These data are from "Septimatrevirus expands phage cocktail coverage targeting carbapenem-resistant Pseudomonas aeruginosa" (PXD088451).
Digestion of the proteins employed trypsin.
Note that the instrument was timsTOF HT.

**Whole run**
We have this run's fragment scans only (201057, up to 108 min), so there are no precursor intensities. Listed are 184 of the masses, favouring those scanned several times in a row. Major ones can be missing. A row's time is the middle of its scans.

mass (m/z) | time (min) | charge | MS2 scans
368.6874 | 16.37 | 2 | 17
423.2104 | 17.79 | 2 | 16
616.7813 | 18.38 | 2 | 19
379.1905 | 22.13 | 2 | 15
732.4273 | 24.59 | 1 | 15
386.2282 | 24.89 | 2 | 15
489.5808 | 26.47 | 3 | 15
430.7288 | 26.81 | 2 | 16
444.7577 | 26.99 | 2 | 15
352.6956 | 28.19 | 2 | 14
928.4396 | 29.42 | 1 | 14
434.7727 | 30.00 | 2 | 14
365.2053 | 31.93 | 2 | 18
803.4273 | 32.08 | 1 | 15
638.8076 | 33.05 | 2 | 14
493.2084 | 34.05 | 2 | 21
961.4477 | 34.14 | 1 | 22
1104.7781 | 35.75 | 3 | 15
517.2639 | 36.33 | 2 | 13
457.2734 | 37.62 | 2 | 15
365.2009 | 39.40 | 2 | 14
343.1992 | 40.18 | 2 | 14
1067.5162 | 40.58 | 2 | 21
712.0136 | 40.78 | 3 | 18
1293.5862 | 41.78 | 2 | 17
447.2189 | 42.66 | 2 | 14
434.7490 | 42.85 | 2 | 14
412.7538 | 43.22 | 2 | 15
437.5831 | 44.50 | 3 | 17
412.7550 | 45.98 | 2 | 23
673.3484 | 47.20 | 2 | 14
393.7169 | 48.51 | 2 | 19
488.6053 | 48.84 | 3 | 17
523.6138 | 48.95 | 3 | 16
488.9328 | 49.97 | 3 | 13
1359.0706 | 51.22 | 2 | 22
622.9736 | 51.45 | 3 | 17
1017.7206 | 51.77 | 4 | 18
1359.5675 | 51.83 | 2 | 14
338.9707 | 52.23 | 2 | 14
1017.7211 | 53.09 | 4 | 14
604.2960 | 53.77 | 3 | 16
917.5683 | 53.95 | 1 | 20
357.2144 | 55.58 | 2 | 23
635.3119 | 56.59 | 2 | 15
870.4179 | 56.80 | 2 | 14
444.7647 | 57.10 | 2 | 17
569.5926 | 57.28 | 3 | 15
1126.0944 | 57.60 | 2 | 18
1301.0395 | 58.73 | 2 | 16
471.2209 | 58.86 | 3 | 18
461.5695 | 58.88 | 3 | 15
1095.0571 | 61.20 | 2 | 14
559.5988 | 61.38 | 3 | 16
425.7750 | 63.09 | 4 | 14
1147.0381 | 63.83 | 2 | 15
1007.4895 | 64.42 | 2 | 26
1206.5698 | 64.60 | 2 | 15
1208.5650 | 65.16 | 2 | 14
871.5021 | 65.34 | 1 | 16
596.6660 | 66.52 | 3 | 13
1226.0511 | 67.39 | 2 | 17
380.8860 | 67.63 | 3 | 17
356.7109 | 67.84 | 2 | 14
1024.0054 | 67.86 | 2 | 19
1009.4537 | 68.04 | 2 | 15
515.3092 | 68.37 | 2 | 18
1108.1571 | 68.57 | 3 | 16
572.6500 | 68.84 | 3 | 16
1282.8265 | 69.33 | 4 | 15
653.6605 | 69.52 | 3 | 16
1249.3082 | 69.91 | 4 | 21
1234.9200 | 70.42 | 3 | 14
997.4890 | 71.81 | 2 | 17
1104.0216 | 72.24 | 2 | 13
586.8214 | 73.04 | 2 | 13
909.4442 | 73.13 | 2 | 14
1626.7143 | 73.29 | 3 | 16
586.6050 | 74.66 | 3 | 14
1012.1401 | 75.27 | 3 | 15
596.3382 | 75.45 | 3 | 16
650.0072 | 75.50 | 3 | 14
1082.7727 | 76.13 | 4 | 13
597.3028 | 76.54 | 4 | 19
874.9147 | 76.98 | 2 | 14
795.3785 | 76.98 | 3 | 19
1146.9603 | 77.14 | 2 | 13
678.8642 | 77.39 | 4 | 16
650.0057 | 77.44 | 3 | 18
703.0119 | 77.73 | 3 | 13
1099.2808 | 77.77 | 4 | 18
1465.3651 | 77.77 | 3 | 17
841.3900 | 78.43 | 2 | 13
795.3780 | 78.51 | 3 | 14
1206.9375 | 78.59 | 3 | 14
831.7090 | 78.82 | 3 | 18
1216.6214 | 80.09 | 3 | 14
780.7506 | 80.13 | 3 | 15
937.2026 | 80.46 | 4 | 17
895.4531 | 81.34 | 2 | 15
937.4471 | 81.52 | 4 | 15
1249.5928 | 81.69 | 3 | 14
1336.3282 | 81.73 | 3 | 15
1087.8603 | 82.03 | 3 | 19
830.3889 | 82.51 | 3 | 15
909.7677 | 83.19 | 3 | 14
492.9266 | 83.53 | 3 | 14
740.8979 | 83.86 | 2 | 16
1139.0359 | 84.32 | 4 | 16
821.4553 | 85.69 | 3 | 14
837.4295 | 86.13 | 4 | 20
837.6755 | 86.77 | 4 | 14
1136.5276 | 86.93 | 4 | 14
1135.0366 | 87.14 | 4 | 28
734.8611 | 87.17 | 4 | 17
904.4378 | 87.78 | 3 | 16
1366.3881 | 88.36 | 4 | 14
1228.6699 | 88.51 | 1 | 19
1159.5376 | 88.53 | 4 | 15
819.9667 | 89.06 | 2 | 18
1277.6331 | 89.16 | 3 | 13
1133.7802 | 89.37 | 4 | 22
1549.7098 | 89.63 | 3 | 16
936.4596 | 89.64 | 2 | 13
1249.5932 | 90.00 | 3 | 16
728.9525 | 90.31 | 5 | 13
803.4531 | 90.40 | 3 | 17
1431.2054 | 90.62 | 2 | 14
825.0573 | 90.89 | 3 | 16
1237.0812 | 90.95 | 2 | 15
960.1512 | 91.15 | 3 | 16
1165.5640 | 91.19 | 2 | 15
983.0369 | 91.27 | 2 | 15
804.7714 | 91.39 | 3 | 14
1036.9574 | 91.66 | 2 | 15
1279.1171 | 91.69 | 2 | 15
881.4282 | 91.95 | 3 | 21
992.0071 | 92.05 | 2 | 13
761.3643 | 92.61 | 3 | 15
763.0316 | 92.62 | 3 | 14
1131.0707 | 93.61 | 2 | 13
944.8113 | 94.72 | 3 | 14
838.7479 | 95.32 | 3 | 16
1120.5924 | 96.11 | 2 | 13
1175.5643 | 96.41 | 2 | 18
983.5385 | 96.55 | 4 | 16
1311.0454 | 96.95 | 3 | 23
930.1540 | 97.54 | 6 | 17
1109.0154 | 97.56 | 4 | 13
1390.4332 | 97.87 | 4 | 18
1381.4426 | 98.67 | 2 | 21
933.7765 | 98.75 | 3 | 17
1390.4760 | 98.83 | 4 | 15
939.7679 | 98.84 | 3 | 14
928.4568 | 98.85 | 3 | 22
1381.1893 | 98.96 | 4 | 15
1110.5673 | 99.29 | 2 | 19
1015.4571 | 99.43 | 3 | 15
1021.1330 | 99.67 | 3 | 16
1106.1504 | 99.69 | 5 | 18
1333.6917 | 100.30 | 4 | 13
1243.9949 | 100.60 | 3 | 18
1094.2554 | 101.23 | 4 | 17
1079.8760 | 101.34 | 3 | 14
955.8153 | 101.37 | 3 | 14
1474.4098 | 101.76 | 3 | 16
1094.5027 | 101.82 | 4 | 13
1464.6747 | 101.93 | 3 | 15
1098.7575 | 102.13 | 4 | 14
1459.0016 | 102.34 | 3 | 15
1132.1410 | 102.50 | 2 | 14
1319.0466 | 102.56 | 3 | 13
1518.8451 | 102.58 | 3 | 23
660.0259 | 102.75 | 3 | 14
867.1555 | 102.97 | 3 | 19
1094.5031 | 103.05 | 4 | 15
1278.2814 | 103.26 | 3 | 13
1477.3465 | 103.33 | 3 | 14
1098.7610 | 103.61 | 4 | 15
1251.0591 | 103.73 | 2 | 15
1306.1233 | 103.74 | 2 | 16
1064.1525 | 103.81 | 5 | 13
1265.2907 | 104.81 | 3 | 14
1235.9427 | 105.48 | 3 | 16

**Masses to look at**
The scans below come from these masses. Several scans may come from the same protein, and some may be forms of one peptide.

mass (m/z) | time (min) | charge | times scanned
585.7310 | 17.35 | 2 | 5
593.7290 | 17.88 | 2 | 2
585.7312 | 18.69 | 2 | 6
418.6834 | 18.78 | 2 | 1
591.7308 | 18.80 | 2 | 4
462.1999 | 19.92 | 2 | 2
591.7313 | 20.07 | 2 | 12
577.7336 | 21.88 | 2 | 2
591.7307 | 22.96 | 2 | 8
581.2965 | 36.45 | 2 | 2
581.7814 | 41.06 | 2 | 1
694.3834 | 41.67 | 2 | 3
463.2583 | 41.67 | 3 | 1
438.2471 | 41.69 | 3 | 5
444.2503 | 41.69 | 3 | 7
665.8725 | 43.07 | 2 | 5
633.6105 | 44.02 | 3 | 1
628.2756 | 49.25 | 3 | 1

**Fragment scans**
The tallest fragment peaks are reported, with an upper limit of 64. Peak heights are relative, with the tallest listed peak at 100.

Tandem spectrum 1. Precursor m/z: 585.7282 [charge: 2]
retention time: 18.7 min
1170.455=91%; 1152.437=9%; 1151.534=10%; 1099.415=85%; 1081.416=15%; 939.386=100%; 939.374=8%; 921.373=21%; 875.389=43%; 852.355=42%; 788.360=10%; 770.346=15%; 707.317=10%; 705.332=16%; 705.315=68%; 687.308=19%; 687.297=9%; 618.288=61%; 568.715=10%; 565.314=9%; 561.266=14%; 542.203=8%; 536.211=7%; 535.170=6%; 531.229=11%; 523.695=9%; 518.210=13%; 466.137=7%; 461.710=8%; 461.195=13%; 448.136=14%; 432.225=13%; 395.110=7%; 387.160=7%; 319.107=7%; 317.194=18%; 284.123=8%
Suggested sequence: AC(+57.02)SM(+15.99)SGEDAAR
How sure: 99%
From: Uncharacterized protein (A0A6M4B9T0, Pseudomonas phage Epa15)
Matched peaks: 317.194 [y3]; 432.225 [y4]; 561.266 [y5]; 618.288 [y6]; 705.315 [y7]; 852.355 [y8]; 939.386 [y9]; 1099.415 [y10]; 319.107 [b3]; 466.137 [b4]; 687.308 [y7-H2O]; 788.360 [y8-CH4SO]; 875.389 [y9-CH4SO]; 921.373 [y9-H2O]; 461.195 [y9-H2O(2+)]; 1081.416 [y10-H2O]; 448.136 [b4-H2O]; 535.170 [b5-H2O]; 1170.455 [precursor]

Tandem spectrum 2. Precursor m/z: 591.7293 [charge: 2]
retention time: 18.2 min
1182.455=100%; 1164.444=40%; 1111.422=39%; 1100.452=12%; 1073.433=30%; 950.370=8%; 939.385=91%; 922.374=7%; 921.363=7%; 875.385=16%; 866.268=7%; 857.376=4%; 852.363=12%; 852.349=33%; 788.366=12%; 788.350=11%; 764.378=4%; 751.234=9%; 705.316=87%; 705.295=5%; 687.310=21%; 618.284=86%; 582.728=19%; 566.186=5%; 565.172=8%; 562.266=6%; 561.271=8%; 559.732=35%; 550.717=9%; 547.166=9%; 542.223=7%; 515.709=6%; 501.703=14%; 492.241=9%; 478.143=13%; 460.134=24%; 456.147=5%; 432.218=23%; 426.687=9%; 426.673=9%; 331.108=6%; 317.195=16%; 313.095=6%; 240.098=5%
Relative to scan 1, this peptide measures about 12.00 Da heavier. The peaks in common include scan 1's y3, y4, y5, y6 and y7. Moved by the same mass: scan 1's b4 to 478.143.
Suggested sequence: (+27.99)-AC(+57.02)SMSGEDAAR
How sure: 85%
Also possible: none of these, probability 15%
From: Uncharacterized protein (A0A6M4B9T0, Pseudomonas phage Epa15)
Matched peaks: 317.195 [y3]; 432.218 [y4]; 561.271 [y5]; 618.284 [y6]; 705.316 [y7]; 542.223 [y10(2+)]; 478.143 [b4]; 565.172 [b5]; 751.234 [b7]; 866.268 [b8]; 687.310 [y7-H2O]; 460.134 [b4-H2O]; 547.166 [b5-H2O]; 582.728 [precursor-H2O(2+)]; 1182.455 [precursor]

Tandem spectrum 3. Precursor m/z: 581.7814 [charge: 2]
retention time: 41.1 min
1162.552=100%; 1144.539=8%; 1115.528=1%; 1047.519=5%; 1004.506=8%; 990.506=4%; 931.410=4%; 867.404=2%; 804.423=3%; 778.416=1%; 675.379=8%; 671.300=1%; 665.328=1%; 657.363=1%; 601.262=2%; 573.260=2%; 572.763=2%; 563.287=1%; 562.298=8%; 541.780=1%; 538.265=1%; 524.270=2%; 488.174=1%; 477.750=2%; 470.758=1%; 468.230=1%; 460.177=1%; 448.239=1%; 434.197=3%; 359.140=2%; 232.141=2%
Suggested sequence: N(+0.98)GWELKSDGR
How sure: 99%
From: Uncharacterized protein (A0A6M4B9T0, Pseudomonas phage Epa15)
Matched peaks: 232.141 [y2]; 434.197 [y4]; 562.298 [y5]; 675.379 [y6]; 804.423 [y7]; 990.506 [y8]; 1047.519 [y9]; 524.270 [y9(2+)]; 359.140 [b3]; 488.174 [b4]; 601.262 [b5]; 931.410 [b8]; 657.363 [y6-H2O]; 572.763 [precursor-H2O(2+)]; 573.260 [precursor-NH3(2+)]; 1162.552 [precursor]

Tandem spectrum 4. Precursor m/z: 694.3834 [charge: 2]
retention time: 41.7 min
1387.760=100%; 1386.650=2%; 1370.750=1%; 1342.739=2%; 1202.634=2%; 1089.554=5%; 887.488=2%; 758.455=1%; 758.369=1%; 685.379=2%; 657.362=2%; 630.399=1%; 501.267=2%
Suggested sequence: K(+57.02)LSDEQSALIAR
How sure: 35%
Also possible: (+57.02)-KLSDEQSALIAR, probability 5%; none of these, probability 60%
These differ only in where the modification sits.
From: Uncharacterized protein (A0A6M4B9T0, Pseudomonas phage Epa15), if the peptide is right
Matched peaks (top candidate): 630.399 [y6]; 758.455 [y7]; 887.488 [y8]; 1089.554 [y10]; 1202.634 [y11]; 501.267 [b4]; 758.369 [b6]; 685.379 [precursor-H2O(2+)]; 1387.760 [precursor]

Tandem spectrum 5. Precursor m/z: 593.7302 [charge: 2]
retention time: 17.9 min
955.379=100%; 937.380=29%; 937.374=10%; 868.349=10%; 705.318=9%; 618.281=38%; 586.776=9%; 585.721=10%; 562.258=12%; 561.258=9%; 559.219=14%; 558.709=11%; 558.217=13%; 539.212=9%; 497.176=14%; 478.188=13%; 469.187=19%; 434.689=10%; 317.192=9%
Relative to scan 2, the neutral mass is about 4.00 Da heavier. Recurring here: scan 2's y3, y5, y6 and y7.
Suggested sequence: AC(+57.02)SM(+31.99)SGEDAAR
How sure: 90%
From: Uncharacterized protein (A0A6M4B9T0, Pseudomonas phage Epa15)
Matched peaks: 317.192 [y3]; 561.258 [y5]; 618.281 [y6]; 705.318 [y7]; 868.349 [y8]; 955.379 [y9]; 478.188 [y9(2+)]; 558.217 [y10(2+)]; 937.374 [y9-H2O]; 469.187 [y9-H2O(2+)]

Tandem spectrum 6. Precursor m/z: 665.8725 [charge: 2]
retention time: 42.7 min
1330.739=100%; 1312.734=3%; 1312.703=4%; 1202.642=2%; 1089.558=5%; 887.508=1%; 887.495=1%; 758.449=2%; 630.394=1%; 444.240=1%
Suggested sequence: KLSDEQSALIAR
How sure: 90%
From: Uncharacterized protein (A0A6M4B9T0, Pseudomonas phage Epa15)
Matched peaks: 630.394 [y6]; 758.449 [y7]; 887.495 [y8]; 1089.558 [y10]; 1202.642 [y11]; 444.240 [b4]; 1330.739 [precursor]

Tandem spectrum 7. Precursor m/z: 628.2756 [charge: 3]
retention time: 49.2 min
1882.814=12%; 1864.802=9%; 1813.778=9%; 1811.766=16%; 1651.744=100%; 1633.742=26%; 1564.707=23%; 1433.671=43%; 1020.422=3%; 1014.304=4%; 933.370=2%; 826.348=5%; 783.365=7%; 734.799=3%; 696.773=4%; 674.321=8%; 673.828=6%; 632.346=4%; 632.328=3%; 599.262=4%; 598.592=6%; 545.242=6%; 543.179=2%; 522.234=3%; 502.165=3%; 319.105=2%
Relative to scan 1, the neutral mass is about 712.36 Da heavier. The peaks in common include scan 1's b3. Moved by the same mass: that scan's y8 to 1564.707 (y14 here), y9 to 1651.744 (y15 here), y10 to 1811.766 (y16 here).
Suggested sequence: AC(+57.02)SMSGEDAARN(+0.98)GWELK
How sure: 80%
Also possible: none of these, probability 20%
From: Uncharacterized protein (A0A6M4B9T0, Pseudomonas phage Epa15), if the peptide is right
Matched peaks: 632.346 [y5]; 673.828 [y12(2+)]; 1433.671 [y13]; 1564.707 [y14]; 1651.744 [y15]; 1811.766 [y16]; 319.105 [b3]; 1633.742 [y15-H2O]; 1882.814 [precursor]

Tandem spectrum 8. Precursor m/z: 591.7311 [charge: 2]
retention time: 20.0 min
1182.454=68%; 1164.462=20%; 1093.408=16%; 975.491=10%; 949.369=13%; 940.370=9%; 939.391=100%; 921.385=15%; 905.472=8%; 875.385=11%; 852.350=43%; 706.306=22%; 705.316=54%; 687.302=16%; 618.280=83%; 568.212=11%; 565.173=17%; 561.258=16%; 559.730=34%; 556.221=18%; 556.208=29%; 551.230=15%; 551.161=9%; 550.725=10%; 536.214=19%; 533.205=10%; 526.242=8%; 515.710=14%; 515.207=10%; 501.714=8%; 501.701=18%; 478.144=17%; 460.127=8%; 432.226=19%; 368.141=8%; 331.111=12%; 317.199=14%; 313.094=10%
Same precursor as scan 2, but 2 min later. Shared peaks include that scan's b4, b5, y3, y4, y5, y6 and y7.
Suggested sequence: (+27.99)-AC(+57.02)SMSGEDAAR
How sure: 75%
Also possible: AC(+57.02)S(+27.99)MSGEDAAR, probability 10%
These differ only in where the modification sits.
From: Uncharacterized protein (A0A6M4B9T0, Pseudomonas phage Epa15)
Matched peaks (top candidate): 317.199 [y3]; 432.226 [y4]; 561.258 [y5]; 618.280 [y6]; 705.316 [y7]; 478.144 [b4]; 565.173 [b5]; 687.302 [y7-H2O]; 533.205 [y10-H2O(2+)]; 460.127 [b4-H2O]; 1182.454 [precursor]

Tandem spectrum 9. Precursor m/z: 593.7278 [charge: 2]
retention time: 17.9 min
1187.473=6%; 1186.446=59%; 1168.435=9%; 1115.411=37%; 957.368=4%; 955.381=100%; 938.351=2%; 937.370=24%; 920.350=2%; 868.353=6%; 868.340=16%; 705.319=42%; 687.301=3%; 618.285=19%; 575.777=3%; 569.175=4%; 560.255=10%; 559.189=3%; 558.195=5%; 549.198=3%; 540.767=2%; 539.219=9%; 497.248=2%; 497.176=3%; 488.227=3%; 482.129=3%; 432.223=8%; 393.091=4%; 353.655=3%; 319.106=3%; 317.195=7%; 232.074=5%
The same precursor as scan 5 and at about the same time. Recurring here: that scan's y3, y6, y7, y8 and y9.
Suggested sequence: AC(+57.02)SM(+31.99)SGEDAAR
How sure: 90%
From: Uncharacterized protein (A0A6M4B9T0, Pseudomonas phage Epa15)
Matched peaks: 317.195 [y3]; 432.223 [y4]; 618.285 [y6]; 705.319 [y7]; 868.340 [y8]; 955.381 [y9]; 1115.411 [y10]; 232.074 [b2]; 319.106 [b3]; 482.129 [b4]; 569.175 [b5]; 687.301 [y7-H2O]; 937.370 [y9-H2O]; 938.351 [y9-NH3]; 549.198 [y10-H2O(2+)]; 1186.446 [precursor]

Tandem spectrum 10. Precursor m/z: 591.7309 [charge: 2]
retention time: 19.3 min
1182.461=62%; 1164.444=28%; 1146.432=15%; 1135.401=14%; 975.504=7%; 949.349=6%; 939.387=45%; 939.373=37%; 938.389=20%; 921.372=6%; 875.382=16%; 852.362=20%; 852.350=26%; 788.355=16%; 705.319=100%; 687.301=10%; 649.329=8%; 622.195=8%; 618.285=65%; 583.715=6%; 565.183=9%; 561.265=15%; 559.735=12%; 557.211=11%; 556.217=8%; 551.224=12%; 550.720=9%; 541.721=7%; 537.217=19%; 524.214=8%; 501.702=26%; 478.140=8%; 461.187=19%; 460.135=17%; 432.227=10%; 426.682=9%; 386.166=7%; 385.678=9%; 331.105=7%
Suggested sequence: (+27.99)-AC(+57.02)SMSGEDAAR
How sure: 35%
Also possible: none of these, probability 65%
From: Uncharacterized protein (A0A6M4B9T0, Pseudomonas phage Epa15), if the peptide is right
Matched peaks: 432.227 [y4]; 561.265 [y5]; 618.285 [y6]; 705.319 [y7]; 478.140 [b4]; 565.183 [b5]; 622.195 [b6]; 687.301 [y7-H2O]; 460.135 [b4-H2O]; 1182.461 [precursor]

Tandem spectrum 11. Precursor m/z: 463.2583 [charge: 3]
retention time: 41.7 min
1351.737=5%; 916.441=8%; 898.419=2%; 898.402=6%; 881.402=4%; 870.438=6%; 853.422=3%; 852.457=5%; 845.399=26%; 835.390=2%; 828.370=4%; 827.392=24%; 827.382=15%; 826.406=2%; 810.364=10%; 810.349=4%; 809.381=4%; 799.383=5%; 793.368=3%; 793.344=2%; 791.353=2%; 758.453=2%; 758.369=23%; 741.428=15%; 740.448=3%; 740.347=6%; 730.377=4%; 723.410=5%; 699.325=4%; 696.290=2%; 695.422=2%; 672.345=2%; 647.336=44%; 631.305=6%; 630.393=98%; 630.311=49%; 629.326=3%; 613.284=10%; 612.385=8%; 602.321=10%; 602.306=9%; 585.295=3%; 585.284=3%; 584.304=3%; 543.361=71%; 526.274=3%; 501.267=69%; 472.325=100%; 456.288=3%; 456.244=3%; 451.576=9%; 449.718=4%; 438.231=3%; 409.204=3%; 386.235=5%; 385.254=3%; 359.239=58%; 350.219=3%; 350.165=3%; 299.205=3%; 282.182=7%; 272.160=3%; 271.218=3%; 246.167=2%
Relative to scan 6, this peptide measures about 57.02 Da heavier. Recurring here: that scan's y6 and y7. Shifted by that mass: that scan's b4 to 501.267.
Suggested sequence: K(+57.02)LSDEQSALIAR
How sure: 55%
Also possible: (+57.02)-KLSDEQSALIAR, probability 15%; none of these, probability 30%
These differ only in where the modification sits.
From: Uncharacterized protein (A0A6M4B9T0, Pseudomonas phage Epa15), if the peptide is right
Matched peaks (top candidate): 359.239 [y3]; 472.325 [y4]; 543.361 [y5]; 630.393 [y6]; 758.453 [y7]; 299.205 [b2]; 386.235 [b3]; 501.267 [b4]; 630.311 [b5]; 758.369 [b6]; 845.399 [b7]; 916.441 [b8]; 612.385 [y6-H2O]; 740.448 [y7-H2O]; 741.428 [y7-NH3]; 282.182 [b2-NH3]; 613.284 [b5-NH3]; 827.392 [b7-H2O]; 828.370 [b7-NH3]; 898.419 [b8-H2O]; 449.718 [b8-H2O(2+)]; 730.377 [a6]; 272.160 [int SAL]

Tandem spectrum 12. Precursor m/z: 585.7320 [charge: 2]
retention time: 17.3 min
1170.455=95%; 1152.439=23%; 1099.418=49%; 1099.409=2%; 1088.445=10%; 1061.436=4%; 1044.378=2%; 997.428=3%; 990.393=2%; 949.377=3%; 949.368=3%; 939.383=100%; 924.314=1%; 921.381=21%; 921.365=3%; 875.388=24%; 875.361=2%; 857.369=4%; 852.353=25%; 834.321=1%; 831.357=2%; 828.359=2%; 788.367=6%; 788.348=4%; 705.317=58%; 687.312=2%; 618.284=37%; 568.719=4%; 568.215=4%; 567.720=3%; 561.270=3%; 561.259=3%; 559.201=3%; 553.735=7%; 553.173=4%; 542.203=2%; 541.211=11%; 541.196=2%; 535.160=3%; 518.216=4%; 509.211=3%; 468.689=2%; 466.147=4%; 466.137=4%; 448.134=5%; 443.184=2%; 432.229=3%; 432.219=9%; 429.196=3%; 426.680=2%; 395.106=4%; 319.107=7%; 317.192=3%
Same precursor as scan 1. The peaks in common include that scan's y3, y4, y5, y6, y7, y8, y9 and y10.
Suggested sequence: AC(+57.02)SM(+15.99)SGEDAAR
How sure: 99%
From: Uncharacterized protein (A0A6M4B9T0, Pseudomonas phage Epa15)
Matched peaks: 317.192 [y3]; 432.219 [y4]; 561.259 [y5]; 618.284 [y6]; 705.317 [y7]; 852.353 [y8]; 426.680 [y8(2+)]; 939.383 [y9]; 1099.418 [y10]; 319.107 [b3]; 466.147 [b4]; 553.173 [b5]; 687.312 [y7-H2O]; 788.348 [y8-CH4SO]; 875.388 [y9-CH4SO]; 921.381 [y9-H2O]; 541.211 [y10-H2O(2+)]; 448.134 [b4-H2O]; 535.160 [b5-H2O]; 1170.455 [precursor]; 395.106 [int C(+57.02)SM(+15.99)]

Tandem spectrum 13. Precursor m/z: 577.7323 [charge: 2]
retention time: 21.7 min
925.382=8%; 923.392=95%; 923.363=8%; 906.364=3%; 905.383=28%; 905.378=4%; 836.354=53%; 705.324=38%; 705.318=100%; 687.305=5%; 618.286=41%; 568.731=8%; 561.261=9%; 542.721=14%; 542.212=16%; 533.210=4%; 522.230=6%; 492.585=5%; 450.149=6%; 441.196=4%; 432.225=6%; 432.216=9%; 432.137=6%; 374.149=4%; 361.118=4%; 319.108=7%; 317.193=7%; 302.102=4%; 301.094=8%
Compared with scan 1, the neutral mass is about 15.99 Da lighter. The peaks in common include that scan's b3, y3, y4, y5, y6 and y7. Moved by the same mass: that scan's b4 to 450.149, y8 to 836.354, y9 to 923.392.
Suggested sequence: AC(+57.02)SMSGEDAAR
How sure: 99%
From: Uncharacterized protein (A0A6M4B9T0, Pseudomonas phage Epa15)
Matched peaks: 317.193 [y3]; 432.216 [y4]; 561.261 [y5]; 618.286 [y6]; 705.318 [y7]; 836.354 [y8]; 923.392 [y9]; 542.212 [y10(2+)]; 319.108 [b3]; 450.149 [b4]; 687.305 [y7-H2O]; 905.378 [y9-H2O]; 906.364 [y9-NH3]; 533.210 [y10-H2O(2+)]; 301.094 [b3-H2O]; 432.137 [b4-H2O]; 568.731 [precursor-H2O(2+)]

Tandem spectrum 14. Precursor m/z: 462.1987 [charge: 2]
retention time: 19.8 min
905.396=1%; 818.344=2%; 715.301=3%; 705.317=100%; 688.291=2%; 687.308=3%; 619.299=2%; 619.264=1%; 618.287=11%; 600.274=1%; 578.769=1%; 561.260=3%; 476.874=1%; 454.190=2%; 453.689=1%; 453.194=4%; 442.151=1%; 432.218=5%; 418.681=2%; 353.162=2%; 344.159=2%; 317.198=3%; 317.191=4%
Against scan 13, the neutral mass is about 231.07 Da lighter. The peaks in common include that scan's y3, y4, y5, y6 and y7.
Suggested sequence: SMSGEDAAR
How sure: 99%
From: Uncharacterized protein (A0A6M4B9T0, Pseudomonas phage Epa15)
Matched peaks: 317.191 [y3]; 432.218 [y4]; 561.260 [y5]; 618.287 [y6]; 705.317 [y7]; 353.162 [y7(2+)]; 418.681 [y8(2+)]; 600.274 [y6-H2O]; 687.308 [y7-H2O]; 688.291 [y7-NH3]; 344.159 [y7-H2O(2+)]; 818.344 [y8-H2O]; 453.194 [precursor-H2O(2+)]; 453.689 [precursor-NH3(2+)]

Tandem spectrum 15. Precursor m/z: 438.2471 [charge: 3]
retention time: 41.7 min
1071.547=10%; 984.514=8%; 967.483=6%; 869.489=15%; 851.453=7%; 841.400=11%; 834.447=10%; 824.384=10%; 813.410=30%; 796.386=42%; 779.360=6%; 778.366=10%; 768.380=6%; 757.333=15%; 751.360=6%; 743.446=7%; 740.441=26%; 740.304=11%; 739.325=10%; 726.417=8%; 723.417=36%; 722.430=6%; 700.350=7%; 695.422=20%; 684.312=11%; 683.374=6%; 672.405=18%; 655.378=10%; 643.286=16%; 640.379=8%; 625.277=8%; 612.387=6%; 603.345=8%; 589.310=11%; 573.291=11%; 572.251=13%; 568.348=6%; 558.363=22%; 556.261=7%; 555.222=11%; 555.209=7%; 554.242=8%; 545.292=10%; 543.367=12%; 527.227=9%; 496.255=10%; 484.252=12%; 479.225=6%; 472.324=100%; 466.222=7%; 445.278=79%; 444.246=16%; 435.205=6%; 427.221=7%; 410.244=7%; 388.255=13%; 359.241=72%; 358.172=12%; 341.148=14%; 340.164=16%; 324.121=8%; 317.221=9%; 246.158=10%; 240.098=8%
Relative to scan 6, this peptide measures about 18.01 Da lighter. Shared peaks include scan 6's b4. Moved by the same mass: scan 6's y6 to 612.387, y7 to 740.441, y8 to 869.489, y10 to 1071.547.
Suggested sequence: KLSDEQS(-18.01)ALIAR
How sure: 90%
From: Uncharacterized protein (A0A6M4B9T0, Pseudomonas phage Epa15)
Matched peaks: 246.158 [y2]; 359.241 [y3]; 472.324 [y4]; 543.367 [y5]; 612.387 [y6]; 740.441 [y7]; 869.489 [y8]; 984.514 [y9]; 1071.547 [y10]; 444.246 [b4]; 573.291 [b5]; 841.400 [b8]; 722.430 [y7-H2O]; 723.417 [y7-NH3]; 967.483 [y9-NH3]; 484.252 [y9-NH3(2+)]; 427.221 [b4-NH3]; 556.261 [b5-NH3]; 684.312 [b6-NH3]; 824.384 [b8-NH3]; 545.292 [a5]; 813.410 [a8]

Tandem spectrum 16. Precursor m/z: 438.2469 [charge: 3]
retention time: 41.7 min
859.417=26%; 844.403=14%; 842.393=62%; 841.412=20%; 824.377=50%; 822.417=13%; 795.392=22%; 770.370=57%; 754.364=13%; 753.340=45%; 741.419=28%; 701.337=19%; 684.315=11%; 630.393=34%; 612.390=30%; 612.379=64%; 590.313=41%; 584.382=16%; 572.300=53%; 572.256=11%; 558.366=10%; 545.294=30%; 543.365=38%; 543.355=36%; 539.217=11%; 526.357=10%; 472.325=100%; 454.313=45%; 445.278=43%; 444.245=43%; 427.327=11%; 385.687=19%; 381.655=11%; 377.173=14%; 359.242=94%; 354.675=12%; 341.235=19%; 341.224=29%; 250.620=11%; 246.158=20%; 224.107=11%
The same precursor as scan 15 and at about the same time. The peaks in common include scan 15's b4, b8, y2, y3, y4, y5 and y6.
Suggested sequence: KLSDEQS(-18.01)ALIAR
How sure: 55%
Also possible: KLSDE(-18.01)QSALIAR, probability 15%; KLSD(-18.01)EQSALIAR, probability 10%; KLS(-18.01)DEQSALIAR, probability 5%
These differ only in where the modification sits.
From: Uncharacterized protein (A0A6M4B9T0, Pseudomonas phage Epa15)
Matched peaks (top candidate): 246.158 [y2]; 359.242 [y3]; 472.325 [y4]; 543.365 [y5]; 612.379 [y6]; 444.245 [b4]; 701.337 [b6]; 770.370 [b7]; 385.687 [b7(2+)]; 841.412 [b8]; 454.313 [y4-H2O]; 684.315 [b6-NH3]; 753.340 [b7-NH3]; 377.173 [b7-NH3(2+)]; 824.377 [b8-NH3]

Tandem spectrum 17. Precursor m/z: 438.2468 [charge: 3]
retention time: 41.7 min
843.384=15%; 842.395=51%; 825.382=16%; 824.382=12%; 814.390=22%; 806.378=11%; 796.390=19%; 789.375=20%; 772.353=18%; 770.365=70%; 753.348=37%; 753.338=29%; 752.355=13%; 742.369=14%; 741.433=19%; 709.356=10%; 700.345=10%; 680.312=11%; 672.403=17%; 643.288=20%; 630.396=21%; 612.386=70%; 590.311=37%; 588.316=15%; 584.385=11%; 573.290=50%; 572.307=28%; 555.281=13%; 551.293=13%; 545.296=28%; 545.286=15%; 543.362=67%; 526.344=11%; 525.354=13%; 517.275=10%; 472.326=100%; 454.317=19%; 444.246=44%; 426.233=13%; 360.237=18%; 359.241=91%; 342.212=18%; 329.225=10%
Same precursor as scan 15 and at about the same time. Shared peaks include that scan's b4, b5, y3, y4, y5 and y6.
Suggested sequence: KLSDEQS(-18.01)ALIAR
How sure: 60%
Also possible: KLSDE(-18.01)QSALIAR, probability 15%; KLSD(-18.01)EQSALIAR, probability 10%; none of these, probability 15%
These differ only in where the modification sits.
From: Uncharacterized protein (A0A6M4B9T0, Pseudomonas phage Epa15)
Matched peaks (top candidate): 359.241 [y3]; 472.326 [y4]; 543.362 [y5]; 612.386 [y6]; 444.246 [b4]; 573.290 [b5]; 770.365 [b7]; 342.212 [y3-NH3]; 454.317 [y4-H2O]; 426.233 [b4-H2O]; 555.281 [b5-H2O]; 752.355 [b7-H2O]; 753.338 [b7-NH3]; 824.382 [b8-NH3]; 545.296 [a5]

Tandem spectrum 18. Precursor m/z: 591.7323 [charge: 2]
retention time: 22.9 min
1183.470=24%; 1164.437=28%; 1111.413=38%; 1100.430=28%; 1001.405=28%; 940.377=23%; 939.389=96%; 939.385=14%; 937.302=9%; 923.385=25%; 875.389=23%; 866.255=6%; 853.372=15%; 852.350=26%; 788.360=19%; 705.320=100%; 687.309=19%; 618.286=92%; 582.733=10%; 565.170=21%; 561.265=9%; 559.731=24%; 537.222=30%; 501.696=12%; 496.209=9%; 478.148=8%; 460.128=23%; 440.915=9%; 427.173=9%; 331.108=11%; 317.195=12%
Same precursor as scan 2, but 5 min later. The peaks in common include scan 2's b4, b5, b8, y3, y5, y6 and y7.
Suggested sequence: (+27.99)-AC(+57.02)SMSGEDAAR
How sure: 90%
From: Uncharacterized protein (A0A6M4B9T0, Pseudomonas phage Epa15)
Matched peaks: 317.195 [y3]; 561.265 [y5]; 618.286 [y6]; 705.320 [y7]; 923.385 [y9]; 478.148 [b4]; 565.170 [b5]; 866.255 [b8]; 937.302 [b9]; 687.309 [y7-H2O]; 460.128 [b4-H2O]; 582.733 [precursor-H2O(2+)]

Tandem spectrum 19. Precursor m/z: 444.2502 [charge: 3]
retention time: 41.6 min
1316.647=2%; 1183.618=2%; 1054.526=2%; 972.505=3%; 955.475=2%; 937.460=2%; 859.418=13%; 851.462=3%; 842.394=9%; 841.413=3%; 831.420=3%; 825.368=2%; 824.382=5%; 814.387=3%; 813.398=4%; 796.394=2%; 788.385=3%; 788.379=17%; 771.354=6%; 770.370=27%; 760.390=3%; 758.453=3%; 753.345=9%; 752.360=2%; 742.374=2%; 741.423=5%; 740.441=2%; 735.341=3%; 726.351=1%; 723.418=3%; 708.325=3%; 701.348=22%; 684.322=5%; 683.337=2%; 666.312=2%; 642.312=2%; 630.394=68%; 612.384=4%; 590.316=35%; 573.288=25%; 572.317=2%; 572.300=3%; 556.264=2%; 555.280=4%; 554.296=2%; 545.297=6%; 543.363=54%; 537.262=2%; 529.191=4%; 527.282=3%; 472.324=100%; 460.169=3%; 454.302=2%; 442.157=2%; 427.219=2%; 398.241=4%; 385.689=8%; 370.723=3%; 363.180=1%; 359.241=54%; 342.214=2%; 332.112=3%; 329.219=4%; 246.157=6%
Against scan 15, the neutral mass is about 18.01 Da heavier. The peaks in common include scan 15's b5, y2, y3, y4 and y5. Moved by the same mass: that scan's b8 to 859.418, y6 to 630.394, y7 to 758.453.
Suggested sequence: KLSDEQSALIAR
How sure: 99%
From: Uncharacterized protein (A0A6M4B9T0, Pseudomonas phage Epa15)
Matched peaks: 246.157 [y2]; 359.241 [y3]; 472.324 [y4]; 543.363 [y5]; 630.394 [y6]; 758.453 [y7]; 329.219 [b3]; 573.288 [b5]; 701.348 [b6]; 788.379 [b7]; 859.418 [b8]; 972.505 [b9]; 342.214 [y3-NH3]; 612.384 [y6-H2O]; 740.441 [y7-H2O]; 741.423 [y7-NH3]; 370.723 [y7-H2O(2+)]; 427.219 [b4-NH3]; 555.280 [b5-H2O]; 556.264 [b5-NH3]; 683.337 [b6-H2O]; 684.322 [b6-NH3]; 770.370 [b7-H2O]; 771.354 [b7-NH3]; 385.689 [b7-H2O(2+)]; 841.413 [b8-H2O]; 842.394 [b8-NH3]; 955.475 [b9-NH3]; 545.297 [a5]; 760.390 [a7]; 831.420 [a8]; 332.112 [int SDE]; 460.169 [int SDEQ]

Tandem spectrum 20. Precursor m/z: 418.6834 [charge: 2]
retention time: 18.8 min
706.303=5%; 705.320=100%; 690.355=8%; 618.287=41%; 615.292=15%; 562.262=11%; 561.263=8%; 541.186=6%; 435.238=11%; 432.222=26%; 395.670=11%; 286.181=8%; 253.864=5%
Compared with scan 14, the neutral mass is about 87.03 Da lighter. The peaks in common include scan 14's y4, y5, y6 and y7.
Suggested sequence: MSGEDAAR
How sure: 99%
From: Uncharacterized protein (A0A6M4B9T0, Pseudomonas phage Epa15)
Matched peaks: 432.222 [y4]; 561.263 [y5]; 618.287 [y6]; 705.320 [y7]

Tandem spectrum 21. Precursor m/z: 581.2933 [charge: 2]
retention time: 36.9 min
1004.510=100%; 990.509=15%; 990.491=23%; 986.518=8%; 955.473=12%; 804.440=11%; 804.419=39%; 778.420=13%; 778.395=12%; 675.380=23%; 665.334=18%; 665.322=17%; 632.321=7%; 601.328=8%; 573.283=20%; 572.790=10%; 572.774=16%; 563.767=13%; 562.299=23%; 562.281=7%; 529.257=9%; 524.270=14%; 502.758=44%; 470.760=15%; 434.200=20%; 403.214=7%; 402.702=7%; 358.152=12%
Against scan 3, the neutral mass is about 0.98 Da lighter. The peaks in common include scan 3's y4, y5, y6, y7, y8 and y9(2+).
Suggested sequence: NGWELKSDGR
How sure: 90%
From: Uncharacterized protein (A0A6M4B9T0, Pseudomonas phage Epa15)
Matched peaks: 434.200 [y4]; 562.299 [y5]; 675.380 [y6]; 804.419 [y7]; 990.509 [y8]; 524.270 [y9(2+)]; 358.152 [b3]; 572.774 [precursor-NH3(2+)]

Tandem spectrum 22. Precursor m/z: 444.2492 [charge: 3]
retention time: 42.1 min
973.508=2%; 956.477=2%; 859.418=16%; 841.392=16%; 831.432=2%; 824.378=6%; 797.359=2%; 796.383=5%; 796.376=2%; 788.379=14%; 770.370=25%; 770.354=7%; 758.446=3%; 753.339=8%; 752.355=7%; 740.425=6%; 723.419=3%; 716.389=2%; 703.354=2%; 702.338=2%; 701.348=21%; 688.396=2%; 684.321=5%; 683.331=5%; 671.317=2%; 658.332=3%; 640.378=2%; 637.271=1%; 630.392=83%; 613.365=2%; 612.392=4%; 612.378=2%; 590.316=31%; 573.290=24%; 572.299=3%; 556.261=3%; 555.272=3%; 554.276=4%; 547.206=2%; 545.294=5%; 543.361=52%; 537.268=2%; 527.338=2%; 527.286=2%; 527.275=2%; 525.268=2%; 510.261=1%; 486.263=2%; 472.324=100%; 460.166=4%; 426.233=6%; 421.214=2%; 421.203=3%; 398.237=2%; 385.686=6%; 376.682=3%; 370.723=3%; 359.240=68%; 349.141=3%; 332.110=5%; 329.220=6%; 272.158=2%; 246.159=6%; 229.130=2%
Same precursor as scan 19 and at about the same time. The peaks in common include scan 19's b7, b8, y2, y3, y4, y5, y6 and y7.
Suggested sequence: KLSDEQSALIAR
How sure: 99%
From: Uncharacterized protein (A0A6M4B9T0, Pseudomonas phage Epa15)
Matched peaks: 246.159 [y2]; 359.240 [y3]; 472.324 [y4]; 543.361 [y5]; 630.392 [y6]; 758.446 [y7]; 329.220 [b3]; 573.290 [b5]; 701.348 [b6]; 788.379 [b7]; 859.418 [b8]; 229.130 [y2-NH3]; 612.378 [y6-H2O]; 613.365 [y6-NH3]; 370.723 [y7-H2O(2+)]; 426.233 [b4-H2O]; 555.272 [b5-H2O]; 556.261 [b5-NH3]; 683.331 [b6-H2O]; 684.321 [b6-NH3]; 770.370 [b7-H2O]; 385.686 [b7-H2O(2+)]; 421.203 [b8-H2O(2+)]; 545.294 [a5]; 272.158 [int SAL]; 332.110 [int SDE]; 460.166 [int SDEQ]

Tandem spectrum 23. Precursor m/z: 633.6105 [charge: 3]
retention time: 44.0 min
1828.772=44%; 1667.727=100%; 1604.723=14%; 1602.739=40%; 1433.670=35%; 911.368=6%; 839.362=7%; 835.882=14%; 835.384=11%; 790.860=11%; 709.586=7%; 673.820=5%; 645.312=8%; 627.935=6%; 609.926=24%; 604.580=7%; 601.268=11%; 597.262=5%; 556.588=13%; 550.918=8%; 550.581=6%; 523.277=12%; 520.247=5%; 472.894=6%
Compared with scan 12, the neutral mass is about 728.36 Da heavier. Moved by the same mass, divided by the ion's charge: that scan's y7 to 1433.670 (y13 here), y8(2+) to 790.860 (y14(2+) here), y9 to 1667.727 (y15 here).
Suggested sequence: AC(+57.02)SM(+15.99)SGEDAARN(+0.98)GWELK
How sure: 80%
Also possible: none of these, probability 20%
From: Uncharacterized protein (A0A6M4B9T0, Pseudomonas phage Epa15), if the peptide is right
Matched peaks: 523.277 [y9(2+)]; 645.312 [y11(2+)]; 673.820 [y12(2+)]; 1433.670 [y13]; 790.860 [y14(2+)]; 1667.727 [y15]; 556.588 [y15(3+)]; 609.926 [y16(3+)]; 627.935 [precursor-NH3(3+)]

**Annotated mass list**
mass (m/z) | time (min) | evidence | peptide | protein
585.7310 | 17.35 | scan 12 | AC(+57.02)SM(+15.99)SGEDAAR | Uncharacterized protein (A0A6M4B9T0)
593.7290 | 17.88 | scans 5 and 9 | AC(+57.02)SM(+31.99)SGEDAAR | Uncharacterized protein (A0A6M4B9T0)
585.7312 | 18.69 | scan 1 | AC(+57.02)SM(+15.99)SGEDAAR | Uncharacterized protein (A0A6M4B9T0)
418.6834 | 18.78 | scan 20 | MSGEDAAR | Uncharacterized protein (A0A6M4B9T0)
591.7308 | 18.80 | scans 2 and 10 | (+27.99)-AC(+57.02)SMSGEDAAR | Uncharacterized protein (A0A6M4B9T0)
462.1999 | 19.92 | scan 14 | SMSGEDAAR | Uncharacterized protein (A0A6M4B9T0)
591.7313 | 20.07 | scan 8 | (+27.99)-AC(+57.02)SMSGEDAAR (site uncertain) | Uncharacterized protein (A0A6M4B9T0)
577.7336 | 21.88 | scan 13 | AC(+57.02)SMSGEDAAR | Uncharacterized protein (A0A6M4B9T0)
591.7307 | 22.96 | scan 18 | (+27.99)-AC(+57.02)SMSGEDAAR | Uncharacterized protein (A0A6M4B9T0)
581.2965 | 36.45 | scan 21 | NGWELKSDGR | Uncharacterized protein (A0A6M4B9T0)
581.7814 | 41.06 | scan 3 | N(+0.98)GWELKSDGR | Uncharacterized protein (A0A6M4B9T0)
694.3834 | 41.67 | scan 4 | K(+57.02)LSDEQSALIAR (only a guess) | Uncharacterized protein (A0A6M4B9T0), if the peptide is right
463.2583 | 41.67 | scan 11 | K(+57.02)LSDEQSALIAR (uncertain) | Uncharacterized protein (A0A6M4B9T0), if the peptide is right
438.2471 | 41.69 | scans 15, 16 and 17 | KLSDEQS(-18.01)ALIAR | Uncharacterized protein (A0A6M4B9T0)
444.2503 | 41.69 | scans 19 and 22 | KLSDEQSALIAR | Uncharacterized protein (A0A6M4B9T0)
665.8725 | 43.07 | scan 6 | KLSDEQSALIAR | Uncharacterized protein (A0A6M4B9T0)
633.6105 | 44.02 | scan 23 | AC(+57.02)SM(+15.99)SGEDAARN(+0.98)GWELK (uncertain) | Uncharacterized protein (A0A6M4B9T0), if the peptide is right
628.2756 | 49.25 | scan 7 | AC(+57.02)SMSGEDAARN(+0.98)GWELK (uncertain) | Uncharacterized protein (A0A6M4B9T0), if the peptide is right

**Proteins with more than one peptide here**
- Scans 1, 2, 3, 5, 6, 8, 9, 12, 13, 14, 15, 16, 17, 18, 19, 20, 21 and 22: 5 peptides of Uncharacterized protein (A0A6M4B9T0, Pseudomonas phage Epa15). These scans cover residues 126-158 of its 765 residues. Scans 4, 7, 10, 11 and 23 may belong here too.